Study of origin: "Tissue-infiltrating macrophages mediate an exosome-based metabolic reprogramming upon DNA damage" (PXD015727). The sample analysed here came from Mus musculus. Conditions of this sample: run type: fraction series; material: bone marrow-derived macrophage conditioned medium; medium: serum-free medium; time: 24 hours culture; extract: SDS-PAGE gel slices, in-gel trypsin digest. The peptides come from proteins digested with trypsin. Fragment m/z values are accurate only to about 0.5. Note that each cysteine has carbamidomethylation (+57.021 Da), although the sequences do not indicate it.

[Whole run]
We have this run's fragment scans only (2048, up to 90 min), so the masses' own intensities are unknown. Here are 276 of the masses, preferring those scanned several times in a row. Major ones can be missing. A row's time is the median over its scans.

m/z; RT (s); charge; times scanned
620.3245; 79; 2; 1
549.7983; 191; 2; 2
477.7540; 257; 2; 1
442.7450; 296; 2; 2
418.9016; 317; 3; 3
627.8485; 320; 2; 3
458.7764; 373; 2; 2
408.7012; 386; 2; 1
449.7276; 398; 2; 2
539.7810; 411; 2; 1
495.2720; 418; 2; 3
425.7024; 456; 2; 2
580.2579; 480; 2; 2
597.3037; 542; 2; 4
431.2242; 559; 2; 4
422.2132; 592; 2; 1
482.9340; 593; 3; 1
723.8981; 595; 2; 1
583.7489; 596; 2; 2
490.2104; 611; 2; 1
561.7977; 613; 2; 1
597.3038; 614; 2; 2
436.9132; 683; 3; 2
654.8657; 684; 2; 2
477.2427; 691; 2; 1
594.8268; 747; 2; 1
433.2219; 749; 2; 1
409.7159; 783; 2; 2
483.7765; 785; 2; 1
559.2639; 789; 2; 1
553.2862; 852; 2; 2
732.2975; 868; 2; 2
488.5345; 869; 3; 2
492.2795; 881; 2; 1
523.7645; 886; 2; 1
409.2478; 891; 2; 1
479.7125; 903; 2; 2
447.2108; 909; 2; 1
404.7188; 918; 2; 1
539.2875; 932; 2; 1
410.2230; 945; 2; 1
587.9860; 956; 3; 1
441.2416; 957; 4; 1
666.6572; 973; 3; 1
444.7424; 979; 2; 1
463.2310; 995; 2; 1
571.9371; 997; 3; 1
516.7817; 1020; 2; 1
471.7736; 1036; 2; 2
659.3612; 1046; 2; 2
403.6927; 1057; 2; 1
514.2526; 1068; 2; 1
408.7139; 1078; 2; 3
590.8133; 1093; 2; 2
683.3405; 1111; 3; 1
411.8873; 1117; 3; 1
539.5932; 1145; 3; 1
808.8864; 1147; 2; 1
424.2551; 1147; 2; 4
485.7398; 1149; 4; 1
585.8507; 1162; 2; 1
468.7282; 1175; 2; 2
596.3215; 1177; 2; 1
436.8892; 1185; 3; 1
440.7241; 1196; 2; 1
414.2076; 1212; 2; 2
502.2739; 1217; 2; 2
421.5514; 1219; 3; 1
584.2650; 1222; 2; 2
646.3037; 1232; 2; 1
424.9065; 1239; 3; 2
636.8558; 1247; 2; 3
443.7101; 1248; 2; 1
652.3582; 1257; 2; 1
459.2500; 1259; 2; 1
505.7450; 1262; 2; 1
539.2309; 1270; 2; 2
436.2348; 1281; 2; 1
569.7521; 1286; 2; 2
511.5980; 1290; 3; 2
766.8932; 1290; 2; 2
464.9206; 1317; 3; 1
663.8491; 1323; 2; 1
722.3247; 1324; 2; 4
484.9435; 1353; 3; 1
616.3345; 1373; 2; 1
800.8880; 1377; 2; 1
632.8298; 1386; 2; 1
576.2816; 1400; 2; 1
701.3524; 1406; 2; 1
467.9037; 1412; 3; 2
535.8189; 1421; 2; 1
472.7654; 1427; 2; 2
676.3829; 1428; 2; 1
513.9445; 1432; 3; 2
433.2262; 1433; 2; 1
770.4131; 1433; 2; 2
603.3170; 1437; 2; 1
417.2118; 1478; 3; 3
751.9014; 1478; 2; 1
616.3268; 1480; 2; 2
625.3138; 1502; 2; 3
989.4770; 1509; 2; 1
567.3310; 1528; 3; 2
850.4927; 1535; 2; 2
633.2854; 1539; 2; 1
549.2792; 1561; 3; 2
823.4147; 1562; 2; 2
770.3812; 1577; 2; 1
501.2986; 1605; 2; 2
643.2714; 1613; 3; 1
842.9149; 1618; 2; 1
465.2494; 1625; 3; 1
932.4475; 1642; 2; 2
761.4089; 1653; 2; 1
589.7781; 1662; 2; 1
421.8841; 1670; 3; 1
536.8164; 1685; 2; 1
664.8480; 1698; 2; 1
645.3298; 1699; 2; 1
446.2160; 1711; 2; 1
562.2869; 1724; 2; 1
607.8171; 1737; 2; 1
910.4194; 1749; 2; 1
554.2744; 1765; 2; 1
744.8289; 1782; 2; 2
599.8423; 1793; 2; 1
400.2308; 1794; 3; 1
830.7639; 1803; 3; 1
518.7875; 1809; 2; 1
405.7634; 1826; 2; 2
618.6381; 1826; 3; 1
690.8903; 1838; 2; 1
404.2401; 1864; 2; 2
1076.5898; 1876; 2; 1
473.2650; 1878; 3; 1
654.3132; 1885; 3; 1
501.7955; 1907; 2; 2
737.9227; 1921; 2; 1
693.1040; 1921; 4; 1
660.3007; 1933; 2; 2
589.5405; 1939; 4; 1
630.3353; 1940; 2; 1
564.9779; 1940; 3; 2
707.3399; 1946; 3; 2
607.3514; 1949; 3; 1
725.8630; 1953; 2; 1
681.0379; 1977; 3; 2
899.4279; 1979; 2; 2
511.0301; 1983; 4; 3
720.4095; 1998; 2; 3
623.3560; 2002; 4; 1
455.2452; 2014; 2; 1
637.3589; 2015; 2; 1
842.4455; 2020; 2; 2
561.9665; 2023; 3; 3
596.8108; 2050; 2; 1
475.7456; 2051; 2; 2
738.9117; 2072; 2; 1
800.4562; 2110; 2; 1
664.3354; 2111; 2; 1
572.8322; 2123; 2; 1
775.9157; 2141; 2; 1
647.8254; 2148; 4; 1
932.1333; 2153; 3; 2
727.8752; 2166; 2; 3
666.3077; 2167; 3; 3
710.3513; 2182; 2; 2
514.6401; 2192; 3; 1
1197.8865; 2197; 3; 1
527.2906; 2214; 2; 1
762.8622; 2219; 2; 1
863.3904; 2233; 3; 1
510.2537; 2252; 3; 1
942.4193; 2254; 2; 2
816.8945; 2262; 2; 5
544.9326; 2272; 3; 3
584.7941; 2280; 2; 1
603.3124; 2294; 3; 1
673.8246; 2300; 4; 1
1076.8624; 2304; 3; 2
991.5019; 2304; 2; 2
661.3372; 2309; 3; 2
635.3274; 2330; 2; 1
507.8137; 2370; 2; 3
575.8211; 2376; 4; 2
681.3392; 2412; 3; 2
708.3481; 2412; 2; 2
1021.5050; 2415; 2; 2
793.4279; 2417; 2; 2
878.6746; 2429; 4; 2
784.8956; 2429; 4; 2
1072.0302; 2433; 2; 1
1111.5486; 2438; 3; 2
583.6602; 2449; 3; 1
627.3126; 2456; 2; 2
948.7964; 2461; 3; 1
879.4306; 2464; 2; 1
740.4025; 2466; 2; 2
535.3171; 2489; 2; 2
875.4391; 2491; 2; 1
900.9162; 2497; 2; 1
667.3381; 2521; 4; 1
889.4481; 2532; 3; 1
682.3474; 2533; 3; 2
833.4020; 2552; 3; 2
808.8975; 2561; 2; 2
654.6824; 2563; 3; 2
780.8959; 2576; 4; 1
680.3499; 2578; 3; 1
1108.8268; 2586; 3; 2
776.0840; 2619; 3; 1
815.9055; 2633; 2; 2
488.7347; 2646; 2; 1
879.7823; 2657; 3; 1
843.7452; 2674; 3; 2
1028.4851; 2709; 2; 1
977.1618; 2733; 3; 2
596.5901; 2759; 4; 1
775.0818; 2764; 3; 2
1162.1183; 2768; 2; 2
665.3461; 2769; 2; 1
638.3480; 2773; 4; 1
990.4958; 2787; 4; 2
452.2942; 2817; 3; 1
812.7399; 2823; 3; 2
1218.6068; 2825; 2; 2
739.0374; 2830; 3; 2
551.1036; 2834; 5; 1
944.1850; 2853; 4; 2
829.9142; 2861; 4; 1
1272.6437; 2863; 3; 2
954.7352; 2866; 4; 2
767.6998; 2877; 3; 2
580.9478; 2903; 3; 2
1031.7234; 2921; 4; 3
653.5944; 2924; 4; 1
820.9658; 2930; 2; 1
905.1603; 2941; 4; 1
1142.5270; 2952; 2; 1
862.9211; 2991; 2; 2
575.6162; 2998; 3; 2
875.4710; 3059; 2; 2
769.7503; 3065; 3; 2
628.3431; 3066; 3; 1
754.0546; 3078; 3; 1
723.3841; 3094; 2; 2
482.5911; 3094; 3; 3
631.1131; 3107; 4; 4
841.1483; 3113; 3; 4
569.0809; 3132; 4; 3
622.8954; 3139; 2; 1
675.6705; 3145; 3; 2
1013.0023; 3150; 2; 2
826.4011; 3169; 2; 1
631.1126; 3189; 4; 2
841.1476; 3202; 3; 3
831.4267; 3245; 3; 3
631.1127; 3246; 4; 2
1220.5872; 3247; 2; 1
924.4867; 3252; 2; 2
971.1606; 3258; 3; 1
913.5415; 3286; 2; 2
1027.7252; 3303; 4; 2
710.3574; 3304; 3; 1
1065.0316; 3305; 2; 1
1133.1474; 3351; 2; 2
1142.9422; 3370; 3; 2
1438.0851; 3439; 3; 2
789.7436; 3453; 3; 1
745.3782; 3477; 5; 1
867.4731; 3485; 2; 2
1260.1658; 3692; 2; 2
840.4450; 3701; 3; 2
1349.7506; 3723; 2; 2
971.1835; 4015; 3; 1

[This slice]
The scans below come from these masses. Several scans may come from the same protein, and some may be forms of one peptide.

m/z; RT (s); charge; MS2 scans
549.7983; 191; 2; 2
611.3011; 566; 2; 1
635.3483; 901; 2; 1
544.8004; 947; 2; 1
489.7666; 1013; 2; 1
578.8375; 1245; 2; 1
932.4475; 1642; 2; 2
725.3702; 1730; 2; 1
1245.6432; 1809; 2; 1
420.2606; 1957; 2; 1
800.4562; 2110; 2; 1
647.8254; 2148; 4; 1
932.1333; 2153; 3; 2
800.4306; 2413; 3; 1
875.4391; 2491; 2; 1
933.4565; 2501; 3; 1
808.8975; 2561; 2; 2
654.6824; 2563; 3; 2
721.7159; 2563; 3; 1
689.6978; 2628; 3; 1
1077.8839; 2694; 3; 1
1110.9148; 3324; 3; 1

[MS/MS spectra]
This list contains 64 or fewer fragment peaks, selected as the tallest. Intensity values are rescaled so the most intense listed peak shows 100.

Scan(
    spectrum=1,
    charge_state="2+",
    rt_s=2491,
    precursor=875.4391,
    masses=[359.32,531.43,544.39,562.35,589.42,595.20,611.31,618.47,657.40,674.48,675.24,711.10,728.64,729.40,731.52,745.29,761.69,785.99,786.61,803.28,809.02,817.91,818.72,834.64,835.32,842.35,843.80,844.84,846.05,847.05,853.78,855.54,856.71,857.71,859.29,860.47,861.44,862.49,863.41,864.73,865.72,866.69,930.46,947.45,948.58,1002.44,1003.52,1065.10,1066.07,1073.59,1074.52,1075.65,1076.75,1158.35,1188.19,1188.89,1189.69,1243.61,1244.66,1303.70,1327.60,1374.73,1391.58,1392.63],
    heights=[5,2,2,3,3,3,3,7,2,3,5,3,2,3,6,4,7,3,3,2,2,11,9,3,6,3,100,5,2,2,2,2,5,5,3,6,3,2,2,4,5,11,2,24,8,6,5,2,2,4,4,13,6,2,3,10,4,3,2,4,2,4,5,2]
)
Fragment ions: y3 = 359.32 | y5 = 531.43 | b5-H2O = 544.39 | b5 = 562.35 | y6 = 618.47 | b6-H2O = 657.40 | b6 = 675.24 | y7 = 731.52 | y15^2 = 817.91 | y8 = 860.47 | y8 13C = 861.44 | p-H2O^2 = 866.69 | y9-NH3 = 930.46 | y9 = 947.45 | y9 13C = 948.58 | b9-NH3 = 1002.44 | b9-NH3 13C = 1003.52 | y10 = 1075.65 | y10 13C = 1076.75 | y11 = 1188.89 | y12 = 1303.70 | b13 = 1391.58 | b13 13C = 1392.63
Top hit: DLM[+15.9949]ADLKSEISGDLAR, firm, 99%

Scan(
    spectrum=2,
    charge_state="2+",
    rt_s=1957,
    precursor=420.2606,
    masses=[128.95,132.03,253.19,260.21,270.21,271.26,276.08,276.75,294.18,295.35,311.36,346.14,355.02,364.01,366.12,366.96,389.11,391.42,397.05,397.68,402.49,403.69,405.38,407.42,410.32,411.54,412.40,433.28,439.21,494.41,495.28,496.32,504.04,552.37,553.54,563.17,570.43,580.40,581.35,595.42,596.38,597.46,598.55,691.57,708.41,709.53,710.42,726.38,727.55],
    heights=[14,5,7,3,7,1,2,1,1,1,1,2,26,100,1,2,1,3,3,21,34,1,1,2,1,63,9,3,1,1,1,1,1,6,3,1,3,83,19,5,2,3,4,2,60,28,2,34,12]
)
Fragment ions: none made
Top hit: not identified

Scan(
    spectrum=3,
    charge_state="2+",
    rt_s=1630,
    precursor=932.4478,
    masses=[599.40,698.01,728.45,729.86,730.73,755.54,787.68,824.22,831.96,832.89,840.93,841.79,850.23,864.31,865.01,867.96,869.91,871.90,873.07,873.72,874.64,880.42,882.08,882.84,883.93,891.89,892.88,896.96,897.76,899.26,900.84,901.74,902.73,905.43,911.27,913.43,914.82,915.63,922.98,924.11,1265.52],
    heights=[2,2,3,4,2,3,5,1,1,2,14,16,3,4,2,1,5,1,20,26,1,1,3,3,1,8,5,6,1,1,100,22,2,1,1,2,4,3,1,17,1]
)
Fragment ions: b6 = 728.45 | b12^2 = 729.86 | b15^2 = 873.07
Top hit: ISRLEEQLGRM[+15.9949]ENGDT, good, 90%

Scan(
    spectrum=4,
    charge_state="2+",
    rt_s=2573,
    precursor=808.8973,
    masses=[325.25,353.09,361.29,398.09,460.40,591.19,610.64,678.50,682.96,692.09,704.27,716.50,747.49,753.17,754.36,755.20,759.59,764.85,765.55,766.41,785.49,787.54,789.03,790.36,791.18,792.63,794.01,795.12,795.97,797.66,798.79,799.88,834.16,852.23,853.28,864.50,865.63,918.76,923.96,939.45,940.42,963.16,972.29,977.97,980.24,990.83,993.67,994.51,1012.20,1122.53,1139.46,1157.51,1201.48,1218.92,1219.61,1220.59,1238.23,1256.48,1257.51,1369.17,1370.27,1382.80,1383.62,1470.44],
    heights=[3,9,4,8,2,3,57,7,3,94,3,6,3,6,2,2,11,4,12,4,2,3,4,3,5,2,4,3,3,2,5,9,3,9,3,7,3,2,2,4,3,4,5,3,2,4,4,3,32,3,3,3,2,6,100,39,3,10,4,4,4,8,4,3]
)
Fragment ions: y3 = 361.29 | b3 = 398.09 | y4 = 460.40 | y5 = 591.19 | y11^2 = 610.64 | y6 = 678.50 | y12^2 = 692.09 | y7-H2O = 747.49 | b6 = 753.17 | b6 13C = 754.36 | y7 or y13^2 = 765.55 | p-H2O^2 = 799.88 | b7 = 852.23 | b7 13C = 853.28 | y8 = 864.50 | y8 13C = 865.63 | b8 = 939.45 | y9 = 993.67 | y9 13C = 994.51 | y10 = 1122.53 | b10-H2O = 1139.46 | b10 = 1157.51 | y11 = 1219.61 | y11 13C = 1220.59 | b11 = 1256.48 | b11 13C = 1257.51 | y12 = 1382.80 | y12 13C = 1383.62
Top hit: SFYPEEVSSMVLTK, firm, 99%

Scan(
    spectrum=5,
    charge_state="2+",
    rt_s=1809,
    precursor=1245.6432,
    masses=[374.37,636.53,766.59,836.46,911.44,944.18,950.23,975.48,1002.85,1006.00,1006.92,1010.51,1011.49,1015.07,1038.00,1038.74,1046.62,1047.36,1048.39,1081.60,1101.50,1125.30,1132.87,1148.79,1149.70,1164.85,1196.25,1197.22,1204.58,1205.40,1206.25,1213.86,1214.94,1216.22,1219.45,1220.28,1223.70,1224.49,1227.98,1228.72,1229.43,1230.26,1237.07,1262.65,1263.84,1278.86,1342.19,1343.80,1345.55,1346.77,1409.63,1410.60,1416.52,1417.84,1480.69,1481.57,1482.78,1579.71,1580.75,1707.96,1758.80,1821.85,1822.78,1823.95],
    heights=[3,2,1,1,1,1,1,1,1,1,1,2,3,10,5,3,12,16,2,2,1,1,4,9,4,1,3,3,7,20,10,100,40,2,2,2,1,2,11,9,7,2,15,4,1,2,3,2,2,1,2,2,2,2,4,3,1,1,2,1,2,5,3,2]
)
Fragment ions: y3 = 374.37 | b10 = 1010.51 | y19^2 = 1046.62 | b11 = 1081.60 | y21^2 = 1132.87 | y10 = 1148.79 | y10 13C = 1149.70 | b12 = 1228.72 | y11 = 1262.65 | y11 13C = 1263.84 | y13 = 1480.69 | y13 13C = 1481.57 | y16 = 1821.85 | y16 13C = 1822.78
Top hit: LIGDAAKNQVAM[+15.9949]NPTNTVFDAKR, firm, 99%

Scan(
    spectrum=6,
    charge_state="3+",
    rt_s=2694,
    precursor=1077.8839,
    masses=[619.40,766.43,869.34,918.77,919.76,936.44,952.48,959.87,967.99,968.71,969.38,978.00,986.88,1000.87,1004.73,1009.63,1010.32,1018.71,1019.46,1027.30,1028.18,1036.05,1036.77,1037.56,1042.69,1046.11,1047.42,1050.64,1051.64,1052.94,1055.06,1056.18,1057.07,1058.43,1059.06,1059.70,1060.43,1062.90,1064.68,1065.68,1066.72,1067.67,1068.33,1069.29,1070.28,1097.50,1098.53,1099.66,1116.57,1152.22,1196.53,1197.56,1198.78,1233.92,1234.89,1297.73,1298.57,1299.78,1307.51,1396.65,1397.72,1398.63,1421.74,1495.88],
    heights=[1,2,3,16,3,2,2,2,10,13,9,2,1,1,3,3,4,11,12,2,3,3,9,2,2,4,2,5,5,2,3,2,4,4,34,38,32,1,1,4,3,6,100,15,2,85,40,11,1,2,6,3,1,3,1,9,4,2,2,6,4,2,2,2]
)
Fragment ions: y6 = 766.43 | b17^2 = 918.77 | b18^2 = 967.99 | b19-H2O^2 = 1009.63 | b19^2 = 1018.71 | b20-H2O^2 = 1059.06 | b9 = 1065.68 | b20^2 = 1068.33 | y9 = 1097.50 | y9 13C = 1098.53 | y10 = 1196.53 | y10 13C = 1197.56 | b23^2 = 1233.92 | y11 = 1297.73 | y11 13C = 1298.57 | b24^2 = 1307.51 | y12 = 1396.65 | y12 13C = 1397.72 | b26^2 = 1421.74
Top hit: M[+15.9949]KEIAEAYLGKTVTNAVVTVPAYFNDSQR, good, 90%

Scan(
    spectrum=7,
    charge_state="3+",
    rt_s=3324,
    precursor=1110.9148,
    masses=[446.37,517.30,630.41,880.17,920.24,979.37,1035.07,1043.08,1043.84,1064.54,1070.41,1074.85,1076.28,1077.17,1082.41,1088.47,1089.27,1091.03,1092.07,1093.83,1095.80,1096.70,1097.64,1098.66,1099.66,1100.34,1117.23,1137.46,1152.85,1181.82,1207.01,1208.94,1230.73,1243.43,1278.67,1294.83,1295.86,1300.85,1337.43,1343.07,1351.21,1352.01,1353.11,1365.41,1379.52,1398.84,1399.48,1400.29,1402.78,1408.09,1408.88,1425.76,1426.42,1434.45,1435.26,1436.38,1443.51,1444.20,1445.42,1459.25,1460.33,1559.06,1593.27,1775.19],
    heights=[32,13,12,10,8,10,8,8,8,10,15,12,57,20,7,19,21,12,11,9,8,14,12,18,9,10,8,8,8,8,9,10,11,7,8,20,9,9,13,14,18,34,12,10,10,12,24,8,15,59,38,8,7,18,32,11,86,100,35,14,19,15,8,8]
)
Fragment ions: y4 = 446.37 | y5 = 517.30 | y6 or b6 = 630.41 | b18-H2O^2 = 920.24 | b30^3 = 1076.28 | y10 = 1098.66 | y10 13C = 1099.66 | b21^2 = 1117.23 | y22^2 = 1207.01 | b23^2 = 1230.73 | a13 = 1278.67 | b24^2 = 1294.83 | y25^2 or b25^2 = 1351.21 | b26-H2O^2 = 1398.84 | b14-NH3 = 1402.78 | b26^2 = 1408.09 | b27-H2O^2 = 1434.45 | b27^2 = 1443.51 | y27^2 = 1459.25 | y29^2 = 1559.06 | y16 = 1775.19
Top hit: TLAKDTFAATASQLHSNVVNYVQQILAPKDS, good, 90%

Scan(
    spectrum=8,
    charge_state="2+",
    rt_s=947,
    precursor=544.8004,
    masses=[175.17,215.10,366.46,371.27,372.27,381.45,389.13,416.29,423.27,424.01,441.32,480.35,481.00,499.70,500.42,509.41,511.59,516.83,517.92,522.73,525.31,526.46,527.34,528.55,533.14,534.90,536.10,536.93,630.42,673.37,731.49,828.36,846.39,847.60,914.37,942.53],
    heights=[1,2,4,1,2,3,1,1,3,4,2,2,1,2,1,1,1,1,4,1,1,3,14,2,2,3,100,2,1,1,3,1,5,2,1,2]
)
Fragment ions: y6^2 = 366.46 | y3-NH3 = 372.27 | y7^2 = 424.01 | b4-H2O = 441.32 | y8^2 = 480.35 | p-H2O^2 = 536.10 | y6 = 731.49 | y7 = 846.39
Top hit: EIDTLKQNK, firm, 99%

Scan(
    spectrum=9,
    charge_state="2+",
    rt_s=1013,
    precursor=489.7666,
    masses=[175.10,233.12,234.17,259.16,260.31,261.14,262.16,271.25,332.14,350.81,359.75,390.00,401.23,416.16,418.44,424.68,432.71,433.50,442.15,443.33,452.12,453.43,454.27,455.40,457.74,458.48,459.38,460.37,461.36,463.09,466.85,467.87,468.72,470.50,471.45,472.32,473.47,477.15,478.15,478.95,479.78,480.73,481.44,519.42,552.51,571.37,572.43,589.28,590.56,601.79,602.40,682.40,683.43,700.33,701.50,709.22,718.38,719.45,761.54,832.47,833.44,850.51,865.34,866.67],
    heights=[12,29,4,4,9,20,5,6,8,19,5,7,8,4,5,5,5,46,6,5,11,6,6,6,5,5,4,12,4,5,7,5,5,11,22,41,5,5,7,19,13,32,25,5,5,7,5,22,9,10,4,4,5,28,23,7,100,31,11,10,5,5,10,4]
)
Fragment ions: a2 = 233.12 | y2 or b2 = 261.14 | y3 = 332.14 | y6-H2O^2 or b6-H2O^2 = 350.81 | y7^2 = 433.50 | y4 = 460.37 | y4 13C = 461.36 | p-H2O^2 = 480.73 | y5-H2O = 571.37 | y5 = 589.28 | b6-H2O or y6-H2O = 700.33 | y6 = 718.38 | y6 13C = 719.45 | b7 = 832.47 | b7 13C = 833.44 | y7 = 865.34
Top hit: LFEEKANK, firm, 99%

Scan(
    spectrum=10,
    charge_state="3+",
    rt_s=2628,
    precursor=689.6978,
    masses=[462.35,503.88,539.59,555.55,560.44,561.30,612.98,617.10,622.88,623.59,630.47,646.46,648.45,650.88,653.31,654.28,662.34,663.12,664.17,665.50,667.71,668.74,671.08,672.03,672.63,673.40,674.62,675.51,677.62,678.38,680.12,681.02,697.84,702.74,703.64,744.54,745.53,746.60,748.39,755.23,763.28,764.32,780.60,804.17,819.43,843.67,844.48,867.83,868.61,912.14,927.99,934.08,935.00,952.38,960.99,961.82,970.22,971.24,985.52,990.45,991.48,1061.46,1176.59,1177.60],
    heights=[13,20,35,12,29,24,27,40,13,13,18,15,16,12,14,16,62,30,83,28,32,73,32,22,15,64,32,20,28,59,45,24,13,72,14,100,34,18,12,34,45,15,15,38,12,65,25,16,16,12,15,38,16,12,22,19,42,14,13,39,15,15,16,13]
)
Fragment ions: b9^2 = 503.88 | b10^2 = 539.59 | y5 = 560.44 | b11^2 = 612.98 | y12^2 or b12-H2O^2 = 653.31 | b12^2 = 662.34 | b6 = 664.17 | y6 = 673.40 | b13^2 = 697.84 | y13^2 = 702.74 | y7 = 744.54 | y7 13C = 745.53 | b7 = 763.28 | b7 13C = 764.32 | b15^2 = 804.17 | y8 = 843.67 | y8 13C = 844.48 | b16^2 = 867.83 | b18^2 or y18-H2O^2 = 960.99 | y18^2 = 970.22 | y9 = 990.45 | y9 13C = 991.48 | y10 = 1061.46 | y11 = 1176.59 | y11 13C = 1177.60
Top hit: KEM[+15.9949]SGDVKDAFVAIVQSVK, firm, 99%

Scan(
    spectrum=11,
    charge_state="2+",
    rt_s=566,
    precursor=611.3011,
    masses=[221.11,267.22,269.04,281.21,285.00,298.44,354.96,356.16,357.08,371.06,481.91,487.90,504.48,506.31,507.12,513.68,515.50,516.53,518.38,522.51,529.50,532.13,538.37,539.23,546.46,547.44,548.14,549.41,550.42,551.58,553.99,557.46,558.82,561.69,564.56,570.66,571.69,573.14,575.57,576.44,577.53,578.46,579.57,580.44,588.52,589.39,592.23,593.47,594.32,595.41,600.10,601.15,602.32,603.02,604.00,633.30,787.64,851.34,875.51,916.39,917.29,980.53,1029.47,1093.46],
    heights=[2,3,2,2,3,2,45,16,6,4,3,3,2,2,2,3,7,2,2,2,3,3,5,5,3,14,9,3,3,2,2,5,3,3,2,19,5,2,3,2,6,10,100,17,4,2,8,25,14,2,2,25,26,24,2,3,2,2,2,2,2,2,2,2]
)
Fragment ions: b4 = 518.38 | y4 = 532.13 | y9^2 = 547.44 | p-H2O^2 = 602.32 | y5 = 633.30 | y7 = 851.34 | y8 = 980.53 | y9 = 1093.46
Top hit: KLEM[+15.9949]ATHM[+15.9949]TK, firm, 99%

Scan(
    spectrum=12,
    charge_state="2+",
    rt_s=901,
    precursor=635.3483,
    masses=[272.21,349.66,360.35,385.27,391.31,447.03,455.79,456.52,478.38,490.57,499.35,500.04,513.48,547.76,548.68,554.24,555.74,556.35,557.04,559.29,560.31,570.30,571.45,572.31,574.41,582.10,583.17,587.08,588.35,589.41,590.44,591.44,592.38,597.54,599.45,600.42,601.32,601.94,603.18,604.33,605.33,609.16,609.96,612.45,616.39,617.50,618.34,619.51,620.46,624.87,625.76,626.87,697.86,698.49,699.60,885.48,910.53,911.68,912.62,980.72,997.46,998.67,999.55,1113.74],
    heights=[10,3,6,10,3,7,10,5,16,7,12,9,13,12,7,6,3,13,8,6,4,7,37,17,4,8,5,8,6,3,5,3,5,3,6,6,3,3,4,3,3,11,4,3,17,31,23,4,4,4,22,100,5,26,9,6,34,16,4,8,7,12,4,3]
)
Fragment ions: y2 = 272.21 | y3 = 385.27 | y8^2 = 455.79 | y9^2 = 499.35 | y4 = 513.48 | b6-H2O = 554.24 | y10^2 = 556.35 | b6 = 572.31 | y6 = 698.49 | y6 13C = 699.60 | b9 = 885.48 | y8 = 910.53 | y8 13C = 911.68 | b10 = 998.67 | b10 13C = 999.55
Top hit: SANSPDGKKLPR, firm, 99%

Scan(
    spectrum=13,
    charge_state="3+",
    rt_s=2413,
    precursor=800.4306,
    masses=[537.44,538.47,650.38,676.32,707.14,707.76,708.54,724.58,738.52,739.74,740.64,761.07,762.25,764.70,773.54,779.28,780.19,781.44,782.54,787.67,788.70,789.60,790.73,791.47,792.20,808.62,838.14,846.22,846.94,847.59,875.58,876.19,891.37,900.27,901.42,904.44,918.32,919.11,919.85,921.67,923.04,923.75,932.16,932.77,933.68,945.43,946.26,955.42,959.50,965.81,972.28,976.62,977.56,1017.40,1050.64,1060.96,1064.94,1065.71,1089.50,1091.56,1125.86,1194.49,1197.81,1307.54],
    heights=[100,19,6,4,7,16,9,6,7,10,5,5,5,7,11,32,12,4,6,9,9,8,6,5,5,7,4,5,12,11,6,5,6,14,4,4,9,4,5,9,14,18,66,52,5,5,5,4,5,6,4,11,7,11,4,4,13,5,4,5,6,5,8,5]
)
Fragment ions: y5 = 537.44 | y5 13C = 538.47 | y14-H2O^2 or b13^2 = 739.74 | b14-H2O^2 = 787.67 | b7 = 791.47 | y8 = 808.62 | b15^2 = 846.94 | b16^2 = 875.58 | b8 = 904.44 | y9 = 921.67 | b17-H2O^2 = 923.04 | b17^2 = 932.16 | y18^2 = 976.62 | y10 = 1050.64 | b20^2 = 1064.94 | y11 = 1197.81
Top hit: AM[+15.9949]TKDNNLLGKFELTGIPPAPR, firm, 99%

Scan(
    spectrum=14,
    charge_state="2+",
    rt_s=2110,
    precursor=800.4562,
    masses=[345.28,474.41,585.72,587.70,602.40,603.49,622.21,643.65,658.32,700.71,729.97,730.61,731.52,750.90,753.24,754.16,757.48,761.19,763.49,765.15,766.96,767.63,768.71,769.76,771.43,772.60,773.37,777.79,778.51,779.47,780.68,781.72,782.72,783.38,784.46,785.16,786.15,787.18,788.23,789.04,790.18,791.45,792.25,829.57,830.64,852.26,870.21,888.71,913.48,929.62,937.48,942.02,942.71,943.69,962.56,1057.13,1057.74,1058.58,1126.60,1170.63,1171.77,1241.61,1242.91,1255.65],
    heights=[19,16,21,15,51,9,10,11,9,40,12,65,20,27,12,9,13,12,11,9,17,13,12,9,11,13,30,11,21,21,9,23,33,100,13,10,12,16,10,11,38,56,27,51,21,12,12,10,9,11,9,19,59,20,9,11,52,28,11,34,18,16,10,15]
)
Fragment ions: y3 = 345.28 | y4 = 474.41 | y5 = 602.40 | y5 13C = 603.49 | b7 = 658.32 | y13^2 = 700.71 | y6 = 730.61 | y6 13C = 731.52 | b8 = 771.43 | p-H2O^2 = 791.45 | y7 = 829.57 | y7 13C = 830.64 | y8 = 942.71 | y8 13C = 943.69 | y9 = 1057.74 | y9 13C = 1058.58 | b11 = 1126.60 | y10 = 1170.63 | y10 13C = 1171.77 | y11 = 1241.61 | b12 = 1255.65
Top hit: VTSAALDLVKQEGLR, firm, 99%

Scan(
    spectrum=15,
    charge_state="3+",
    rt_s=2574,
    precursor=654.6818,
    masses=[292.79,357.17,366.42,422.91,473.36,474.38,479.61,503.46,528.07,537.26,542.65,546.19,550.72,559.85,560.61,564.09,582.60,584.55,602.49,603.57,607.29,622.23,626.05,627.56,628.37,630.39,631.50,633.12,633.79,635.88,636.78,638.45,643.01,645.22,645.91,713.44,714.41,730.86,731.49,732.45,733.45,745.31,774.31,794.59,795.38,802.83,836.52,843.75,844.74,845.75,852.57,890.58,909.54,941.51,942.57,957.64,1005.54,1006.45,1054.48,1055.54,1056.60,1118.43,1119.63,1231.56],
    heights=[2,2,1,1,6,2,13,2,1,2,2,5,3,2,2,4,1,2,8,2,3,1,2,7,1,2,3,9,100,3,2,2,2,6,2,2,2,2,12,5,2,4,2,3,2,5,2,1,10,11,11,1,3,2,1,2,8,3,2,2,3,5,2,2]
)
Fragment ions: b4-H2O = 357.17 | y4 = 473.36 | y8^2 = 479.61 | b9^2 = 503.46 | y5 = 602.49 | y5 13C = 603.57 | y6-H2O = 713.44 | y6 = 731.49 | y6 13C = 732.45 | y13^2 = 794.59 | y7 or y14^2 = 844.74 | y15^2 = 909.54 | y8 = 957.64 | b9 = 1005.54 | b9 13C = 1006.45
Top hit: SGETVRLM[+15.9949]DLLEEGLKR, firm, 99%

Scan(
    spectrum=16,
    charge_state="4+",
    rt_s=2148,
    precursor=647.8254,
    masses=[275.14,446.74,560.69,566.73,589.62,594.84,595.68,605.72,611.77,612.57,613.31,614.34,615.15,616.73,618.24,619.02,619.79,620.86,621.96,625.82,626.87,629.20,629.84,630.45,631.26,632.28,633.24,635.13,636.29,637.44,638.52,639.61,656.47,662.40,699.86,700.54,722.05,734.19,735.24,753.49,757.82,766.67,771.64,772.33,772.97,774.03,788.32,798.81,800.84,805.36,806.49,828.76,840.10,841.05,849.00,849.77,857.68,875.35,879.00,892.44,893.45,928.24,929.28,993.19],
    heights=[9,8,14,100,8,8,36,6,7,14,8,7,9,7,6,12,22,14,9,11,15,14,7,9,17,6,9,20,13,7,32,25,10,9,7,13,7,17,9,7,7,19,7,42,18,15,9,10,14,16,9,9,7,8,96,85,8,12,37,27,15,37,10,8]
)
Fragment ions: b2 = 275.14 | y14^3 = 566.73 | b11^2 or y15^3 = 595.68 | y17^3 = 662.40 | y11^2 = 700.54 | b6 = 734.19 | b6 13C = 735.24 | y20^3 = 772.33 | b7-NH3 = 788.32 | y13^2 = 800.84 | b7 = 805.36 | b7 13C = 806.49 | y14-H2O^2 = 840.10 | y14^2 = 849.00 | b8-NH3 = 875.35 | b8 = 892.44 | b8 13C = 893.45 | y16^2 = 928.24
Top hit: NCGCLEASPSLEQLREENLKLK, firm, 99%

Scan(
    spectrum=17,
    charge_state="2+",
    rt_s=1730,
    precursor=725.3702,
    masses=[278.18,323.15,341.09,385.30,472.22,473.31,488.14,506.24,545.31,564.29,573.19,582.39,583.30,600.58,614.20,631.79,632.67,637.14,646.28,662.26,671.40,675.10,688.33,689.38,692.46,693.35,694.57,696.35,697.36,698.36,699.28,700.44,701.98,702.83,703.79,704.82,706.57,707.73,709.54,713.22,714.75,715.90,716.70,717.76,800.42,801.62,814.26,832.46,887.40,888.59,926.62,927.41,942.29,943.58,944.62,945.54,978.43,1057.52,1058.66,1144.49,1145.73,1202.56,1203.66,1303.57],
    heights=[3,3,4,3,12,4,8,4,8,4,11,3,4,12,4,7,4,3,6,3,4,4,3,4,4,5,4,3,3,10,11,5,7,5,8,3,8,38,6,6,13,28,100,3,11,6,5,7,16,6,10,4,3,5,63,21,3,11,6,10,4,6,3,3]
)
Fragment ions: a3 = 278.18 | y3 = 385.30 | y4 = 472.22 | y4 13C = 473.31 | b5-H2O = 488.14 | b5 = 506.24 | b6-H2O = 545.31 | y11^2 = 573.19 | y5-NH3 = 583.30 | y12^2 = 646.28 | y6 = 699.28 | y6 13C = 700.44 | p-H2O^2 = 716.70 | y7 = 800.42 | y7 13C = 801.62 | b9-H2O = 832.46 | y8 = 887.40 | y8 13C = 888.59 | y9 = 944.62 | y9 13C = 945.54 | b10 = 978.43 | y10 = 1057.52 | y10 13C = 1058.66 | y11 = 1144.49 | b12 = 1202.56 | b12 13C = 1203.66 | b13 = 1303.57
Top hit: TGFSLGSTVQSHTK, firm, 99%

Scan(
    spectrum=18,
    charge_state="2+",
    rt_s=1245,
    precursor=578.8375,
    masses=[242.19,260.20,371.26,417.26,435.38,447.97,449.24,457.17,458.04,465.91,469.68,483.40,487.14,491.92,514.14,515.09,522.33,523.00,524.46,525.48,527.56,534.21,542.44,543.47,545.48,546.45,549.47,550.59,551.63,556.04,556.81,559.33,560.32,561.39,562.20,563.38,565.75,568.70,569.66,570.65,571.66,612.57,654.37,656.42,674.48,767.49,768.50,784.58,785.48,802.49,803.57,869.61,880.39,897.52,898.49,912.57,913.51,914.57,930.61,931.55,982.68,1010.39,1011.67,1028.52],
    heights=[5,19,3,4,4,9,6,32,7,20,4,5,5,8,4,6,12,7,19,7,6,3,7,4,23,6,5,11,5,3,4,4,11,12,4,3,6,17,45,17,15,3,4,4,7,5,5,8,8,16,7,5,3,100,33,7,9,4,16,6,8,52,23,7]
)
Fragment ions: y2-H2O = 242.19 | y2 = 260.20 | y3-H2O = 371.26 | y7^2 = 465.91 | b4 = 483.40 | y8^2 = 522.33 | y4 = 545.48 | y4 13C = 546.45 | p-H2O^2 = 569.66 | b5 = 612.57 | y5-H2O = 656.42 | y5 = 674.48 | y6-H2O = 784.58 | y6 = 802.49 | y6 13C = 803.57 | b7 = 897.52 | b7 13C = 898.49 | y7-H2O = 912.57 | y7-NH3 = 913.51 | y7-NH3 13C = 914.57 | y7 = 930.61 | y7 13C = 931.55 | b8 = 1010.39
Top hit: LLQQEREIK, firm, 99%

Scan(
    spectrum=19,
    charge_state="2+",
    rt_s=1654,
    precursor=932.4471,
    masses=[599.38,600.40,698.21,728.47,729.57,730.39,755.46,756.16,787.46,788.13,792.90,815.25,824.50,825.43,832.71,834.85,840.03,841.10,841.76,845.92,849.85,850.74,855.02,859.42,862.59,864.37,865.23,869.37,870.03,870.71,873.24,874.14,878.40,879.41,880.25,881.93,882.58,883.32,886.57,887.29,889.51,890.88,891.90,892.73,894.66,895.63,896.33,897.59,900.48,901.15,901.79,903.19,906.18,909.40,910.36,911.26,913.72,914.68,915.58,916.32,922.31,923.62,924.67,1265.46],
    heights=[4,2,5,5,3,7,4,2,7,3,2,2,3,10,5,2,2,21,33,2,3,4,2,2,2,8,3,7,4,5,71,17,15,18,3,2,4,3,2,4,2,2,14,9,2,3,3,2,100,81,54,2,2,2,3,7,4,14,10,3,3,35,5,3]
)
Fragment ions: b5 = 599.38 | b5 13C = 600.40 | b6 = 728.47 | b6 13C = 729.57 | b15^2 = 873.24 | y8-NH3 = 878.40 | p-H2O^2 = 923.62 | y11 = 1265.46
Top hit: ISRLEEQLGRM[+15.9949]ENGDT, firm, 98%

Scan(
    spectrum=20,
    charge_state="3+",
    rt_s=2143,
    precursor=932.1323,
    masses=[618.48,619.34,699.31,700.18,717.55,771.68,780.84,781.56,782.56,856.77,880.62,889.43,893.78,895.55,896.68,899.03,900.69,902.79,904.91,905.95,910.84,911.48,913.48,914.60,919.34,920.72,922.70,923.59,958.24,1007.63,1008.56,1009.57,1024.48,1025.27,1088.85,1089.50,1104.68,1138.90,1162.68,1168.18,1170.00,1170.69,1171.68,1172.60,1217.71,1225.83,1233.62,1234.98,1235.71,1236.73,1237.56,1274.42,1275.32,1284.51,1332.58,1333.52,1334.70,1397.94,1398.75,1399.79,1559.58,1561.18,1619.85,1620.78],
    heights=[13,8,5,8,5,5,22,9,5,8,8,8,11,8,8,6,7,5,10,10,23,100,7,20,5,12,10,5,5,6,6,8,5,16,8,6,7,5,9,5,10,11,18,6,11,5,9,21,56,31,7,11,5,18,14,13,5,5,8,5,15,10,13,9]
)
Fragment ions: y11^2 = 618.48 | y12^2 = 700.18 | b13^2 or y20^3 = 780.84 | y7 = 781.56 | y7 13C = 782.56 | y22^3 = 856.77 | y8 = 880.62 | b15^2 = 893.78 | y16-H2O^2 = 922.70 | b16^2 = 958.24 | b17^2 = 1007.63 | y9 = 1009.57 | y18^2 = 1024.48 | y19^2 = 1088.85 | b10 = 1162.68 | b20^2 = 1168.18 | y20^2 = 1170.00 | b21^2 or y11-H2O = 1217.71 | y21^2 = 1234.98 | y11 = 1235.71 | y11 13C = 1236.73 | b22^2 = 1274.42 | y22^2 = 1284.51 | y12 = 1398.75 | y12 13C = 1399.79 | b13 = 1559.58
Top hit: VQVEYKGETKSFYPEEVSSM[+15.9949]VLTK, firm, 99%

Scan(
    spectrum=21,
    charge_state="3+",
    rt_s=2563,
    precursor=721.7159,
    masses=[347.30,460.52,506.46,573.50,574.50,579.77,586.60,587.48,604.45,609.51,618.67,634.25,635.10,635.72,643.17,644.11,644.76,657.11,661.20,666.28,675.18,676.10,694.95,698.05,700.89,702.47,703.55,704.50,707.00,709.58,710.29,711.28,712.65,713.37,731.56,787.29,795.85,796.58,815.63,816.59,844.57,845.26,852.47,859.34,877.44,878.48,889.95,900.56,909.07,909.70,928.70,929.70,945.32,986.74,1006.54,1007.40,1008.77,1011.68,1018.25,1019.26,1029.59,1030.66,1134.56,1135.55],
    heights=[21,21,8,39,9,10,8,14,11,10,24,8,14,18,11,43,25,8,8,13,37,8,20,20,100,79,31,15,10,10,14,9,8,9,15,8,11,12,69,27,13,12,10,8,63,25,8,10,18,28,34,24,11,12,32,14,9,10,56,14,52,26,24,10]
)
Fragment ions: y3 or b3 = 347.30 | y4 = 460.52 | y5 = 573.50 | y5 13C = 574.50 | y10^2 = 579.77 | b6 = 604.45 | b12-H2O^2 = 609.51 | b12^2 = 618.67 | y11^2 = 644.11 | b13^2 = 675.18 | y6 = 702.47 | y6 13C = 703.55 | b14^2 = 731.56 | y7 = 815.63 | y7 13C = 816.59 | y16^2 = 844.57 | b16^2 = 852.47 | b9 = 877.44 | b9 13C = 878.48 | y17^2 or b17^2 = 909.07 | y8 = 928.70 | y8 13C = 929.70 | b10 = 1006.54 | b10 13C = 1007.40 | y9-H2O = 1011.68 | y19^2 = 1018.25 | y9 = 1029.59 | y9 13C = 1030.66 | b11 = 1134.56 | b11 13C = 1135.55
Top hit: KAM[+15.9949]EGAGTDEKTLIEILATR, firm, 99%

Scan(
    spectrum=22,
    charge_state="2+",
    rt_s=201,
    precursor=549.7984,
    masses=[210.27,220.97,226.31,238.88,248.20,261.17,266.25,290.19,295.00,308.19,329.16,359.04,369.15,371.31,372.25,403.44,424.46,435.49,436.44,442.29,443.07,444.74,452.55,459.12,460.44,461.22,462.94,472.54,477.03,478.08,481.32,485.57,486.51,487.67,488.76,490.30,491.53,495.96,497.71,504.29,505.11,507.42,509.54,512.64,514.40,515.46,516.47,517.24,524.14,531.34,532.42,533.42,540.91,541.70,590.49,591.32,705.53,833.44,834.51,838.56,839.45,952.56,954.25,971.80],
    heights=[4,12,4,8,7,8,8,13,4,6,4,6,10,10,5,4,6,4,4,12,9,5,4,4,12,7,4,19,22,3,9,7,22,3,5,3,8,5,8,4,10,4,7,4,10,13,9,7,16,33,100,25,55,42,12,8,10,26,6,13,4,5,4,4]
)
Fragment ions: b2-H2O = 248.20 | y2 = 261.17 | b2 = 266.25 | y8-H2O^2 = 472.54 | b8^2 or y4 = 477.03 | y8^2 or a4 = 481.32 | b4 = 509.54 | p-H2O^2 = 540.91 | y5 = 590.49 | y6 = 705.53 | y7 = 833.44 | y7 13C = 834.51 | b7 = 838.56 | b7 13C = 839.45 | b8 = 952.56
Top hit: HKKDISENK, firm, 99%

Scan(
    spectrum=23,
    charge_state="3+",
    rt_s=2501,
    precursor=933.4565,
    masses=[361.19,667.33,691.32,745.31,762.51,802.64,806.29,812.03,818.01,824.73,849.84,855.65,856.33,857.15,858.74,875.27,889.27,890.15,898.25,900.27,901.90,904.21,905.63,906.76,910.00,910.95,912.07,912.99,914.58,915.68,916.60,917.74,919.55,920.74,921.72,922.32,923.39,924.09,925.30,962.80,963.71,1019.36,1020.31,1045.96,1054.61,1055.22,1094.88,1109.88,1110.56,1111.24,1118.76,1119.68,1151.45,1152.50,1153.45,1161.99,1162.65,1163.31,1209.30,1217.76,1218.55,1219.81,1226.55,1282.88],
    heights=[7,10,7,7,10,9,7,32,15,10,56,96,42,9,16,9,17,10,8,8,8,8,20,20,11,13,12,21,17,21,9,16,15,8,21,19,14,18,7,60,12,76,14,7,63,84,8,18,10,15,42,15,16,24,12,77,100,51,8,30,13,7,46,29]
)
Fragment ions: y3 = 361.19 | y12^2 = 667.33 | b6 = 691.32 | b7-NH3 = 745.31 | b7 = 762.51 | y22^3 = 818.01 | y15^2 = 824.73 | y23^3 = 855.65 | b8 = 875.27 | b16^2 = 898.25 | y17^2 = 962.80 | y18^2 or b18^2 = 1019.36 | y19^2 = 1054.61 | b19^2 = 1055.22 | y20^2 = 1118.76 | b10 = 1151.45 | y21^2 or b21^2 = 1161.99 | y22^2 = 1226.55 | y23^2 = 1282.88
Top hit: SFLQSQAIM[+15.9949]EDSILQSDKALTDGER, firm, 99%

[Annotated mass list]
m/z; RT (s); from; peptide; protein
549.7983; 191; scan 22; HKKDISENK; Hspa8
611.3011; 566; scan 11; KLEM[+15.9949]ATHM[+15.9949]TK; Swap70
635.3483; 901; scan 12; SANSPDGKKLPR; Eef2
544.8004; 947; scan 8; EIDTLKQNK; Gbp2
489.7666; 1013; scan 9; LFEEKANK; Rars1
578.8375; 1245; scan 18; LLQQEREIK; Rars1
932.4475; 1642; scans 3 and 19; ISRLEEQLGRM[+15.9949]ENGDT; Coro1b
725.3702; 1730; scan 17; TGFSLGSTVQSHTK; Gbp2 (or a close relative)
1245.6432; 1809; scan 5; LIGDAAKNQVAM[+15.9949]NPTNTVFDAKR; Hspa8
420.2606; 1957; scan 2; unlabelled; -
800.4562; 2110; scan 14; VTSAALDLVKQEGLR; Pltp
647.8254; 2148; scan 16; NCGCLEASPSLEQLREENLKLK; Rars1
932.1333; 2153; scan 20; VQVEYKGETKSFYPEEVSSM[+15.9949]VLTK; Hspa8
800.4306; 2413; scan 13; AM[+15.9949]TKDNNLLGKFELTGIPPAPR; Hspa8
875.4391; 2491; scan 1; DLM[+15.9949]ADLKSEISGDLAR; Anxa6
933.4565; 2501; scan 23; SFLQSQAIM[+15.9949]EDSILQSDKALTDGER; Gbp3
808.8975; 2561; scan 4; SFYPEEVSSMVLTK; Hspa8
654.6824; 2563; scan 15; SGETVRLM[+15.9949]DLLEEGLKR; Rars1
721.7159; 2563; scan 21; KAM[+15.9949]EGAGTDEKTLIEILATR; Anxa6
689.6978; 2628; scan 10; KEM[+15.9949]SGDVKDAFVAIVQSVK; Anxa6
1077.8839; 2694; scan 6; M[+15.9949]KEIAEAYLGKTVTNAVVTVPAYFNDSQR; Hspa8
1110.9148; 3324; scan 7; TLAKDTFAATASQLHSNVVNYVQQILAPKDS; Rnpep

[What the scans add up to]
- Scans 1, 10 and 21: 3 peptides of Annexin A6 (Anxa6, P14824). These scans cover residues 412-427, 446-465 and 580-598 of its 673 residues.
- Scans 4, 5, 6, 13, 20 and 22: 6 peptides of Heat shock cognate 71 kDa protein (Hspa8, P63017). These scans cover residues 50-72, 103-155, 249-257 and 448-469 of its 646 residues.
- Scans 8 and 17: 2 peptides of Guanylate-binding protein 2 (Gbp2, Q9Z0E6). These scans cover residues 63-76 and 573-581 of its 589 residues. 1 of the peptides could also come from a close relative.
- Scans 9, 15, 16 and 18: 4 peptides of Arginine--tRNA ligase, cytoplasmic (Rars1, Q9D0I9). These scans cover residues 12-20, 31-52, 396-403 and 456-472 of its 660 residues.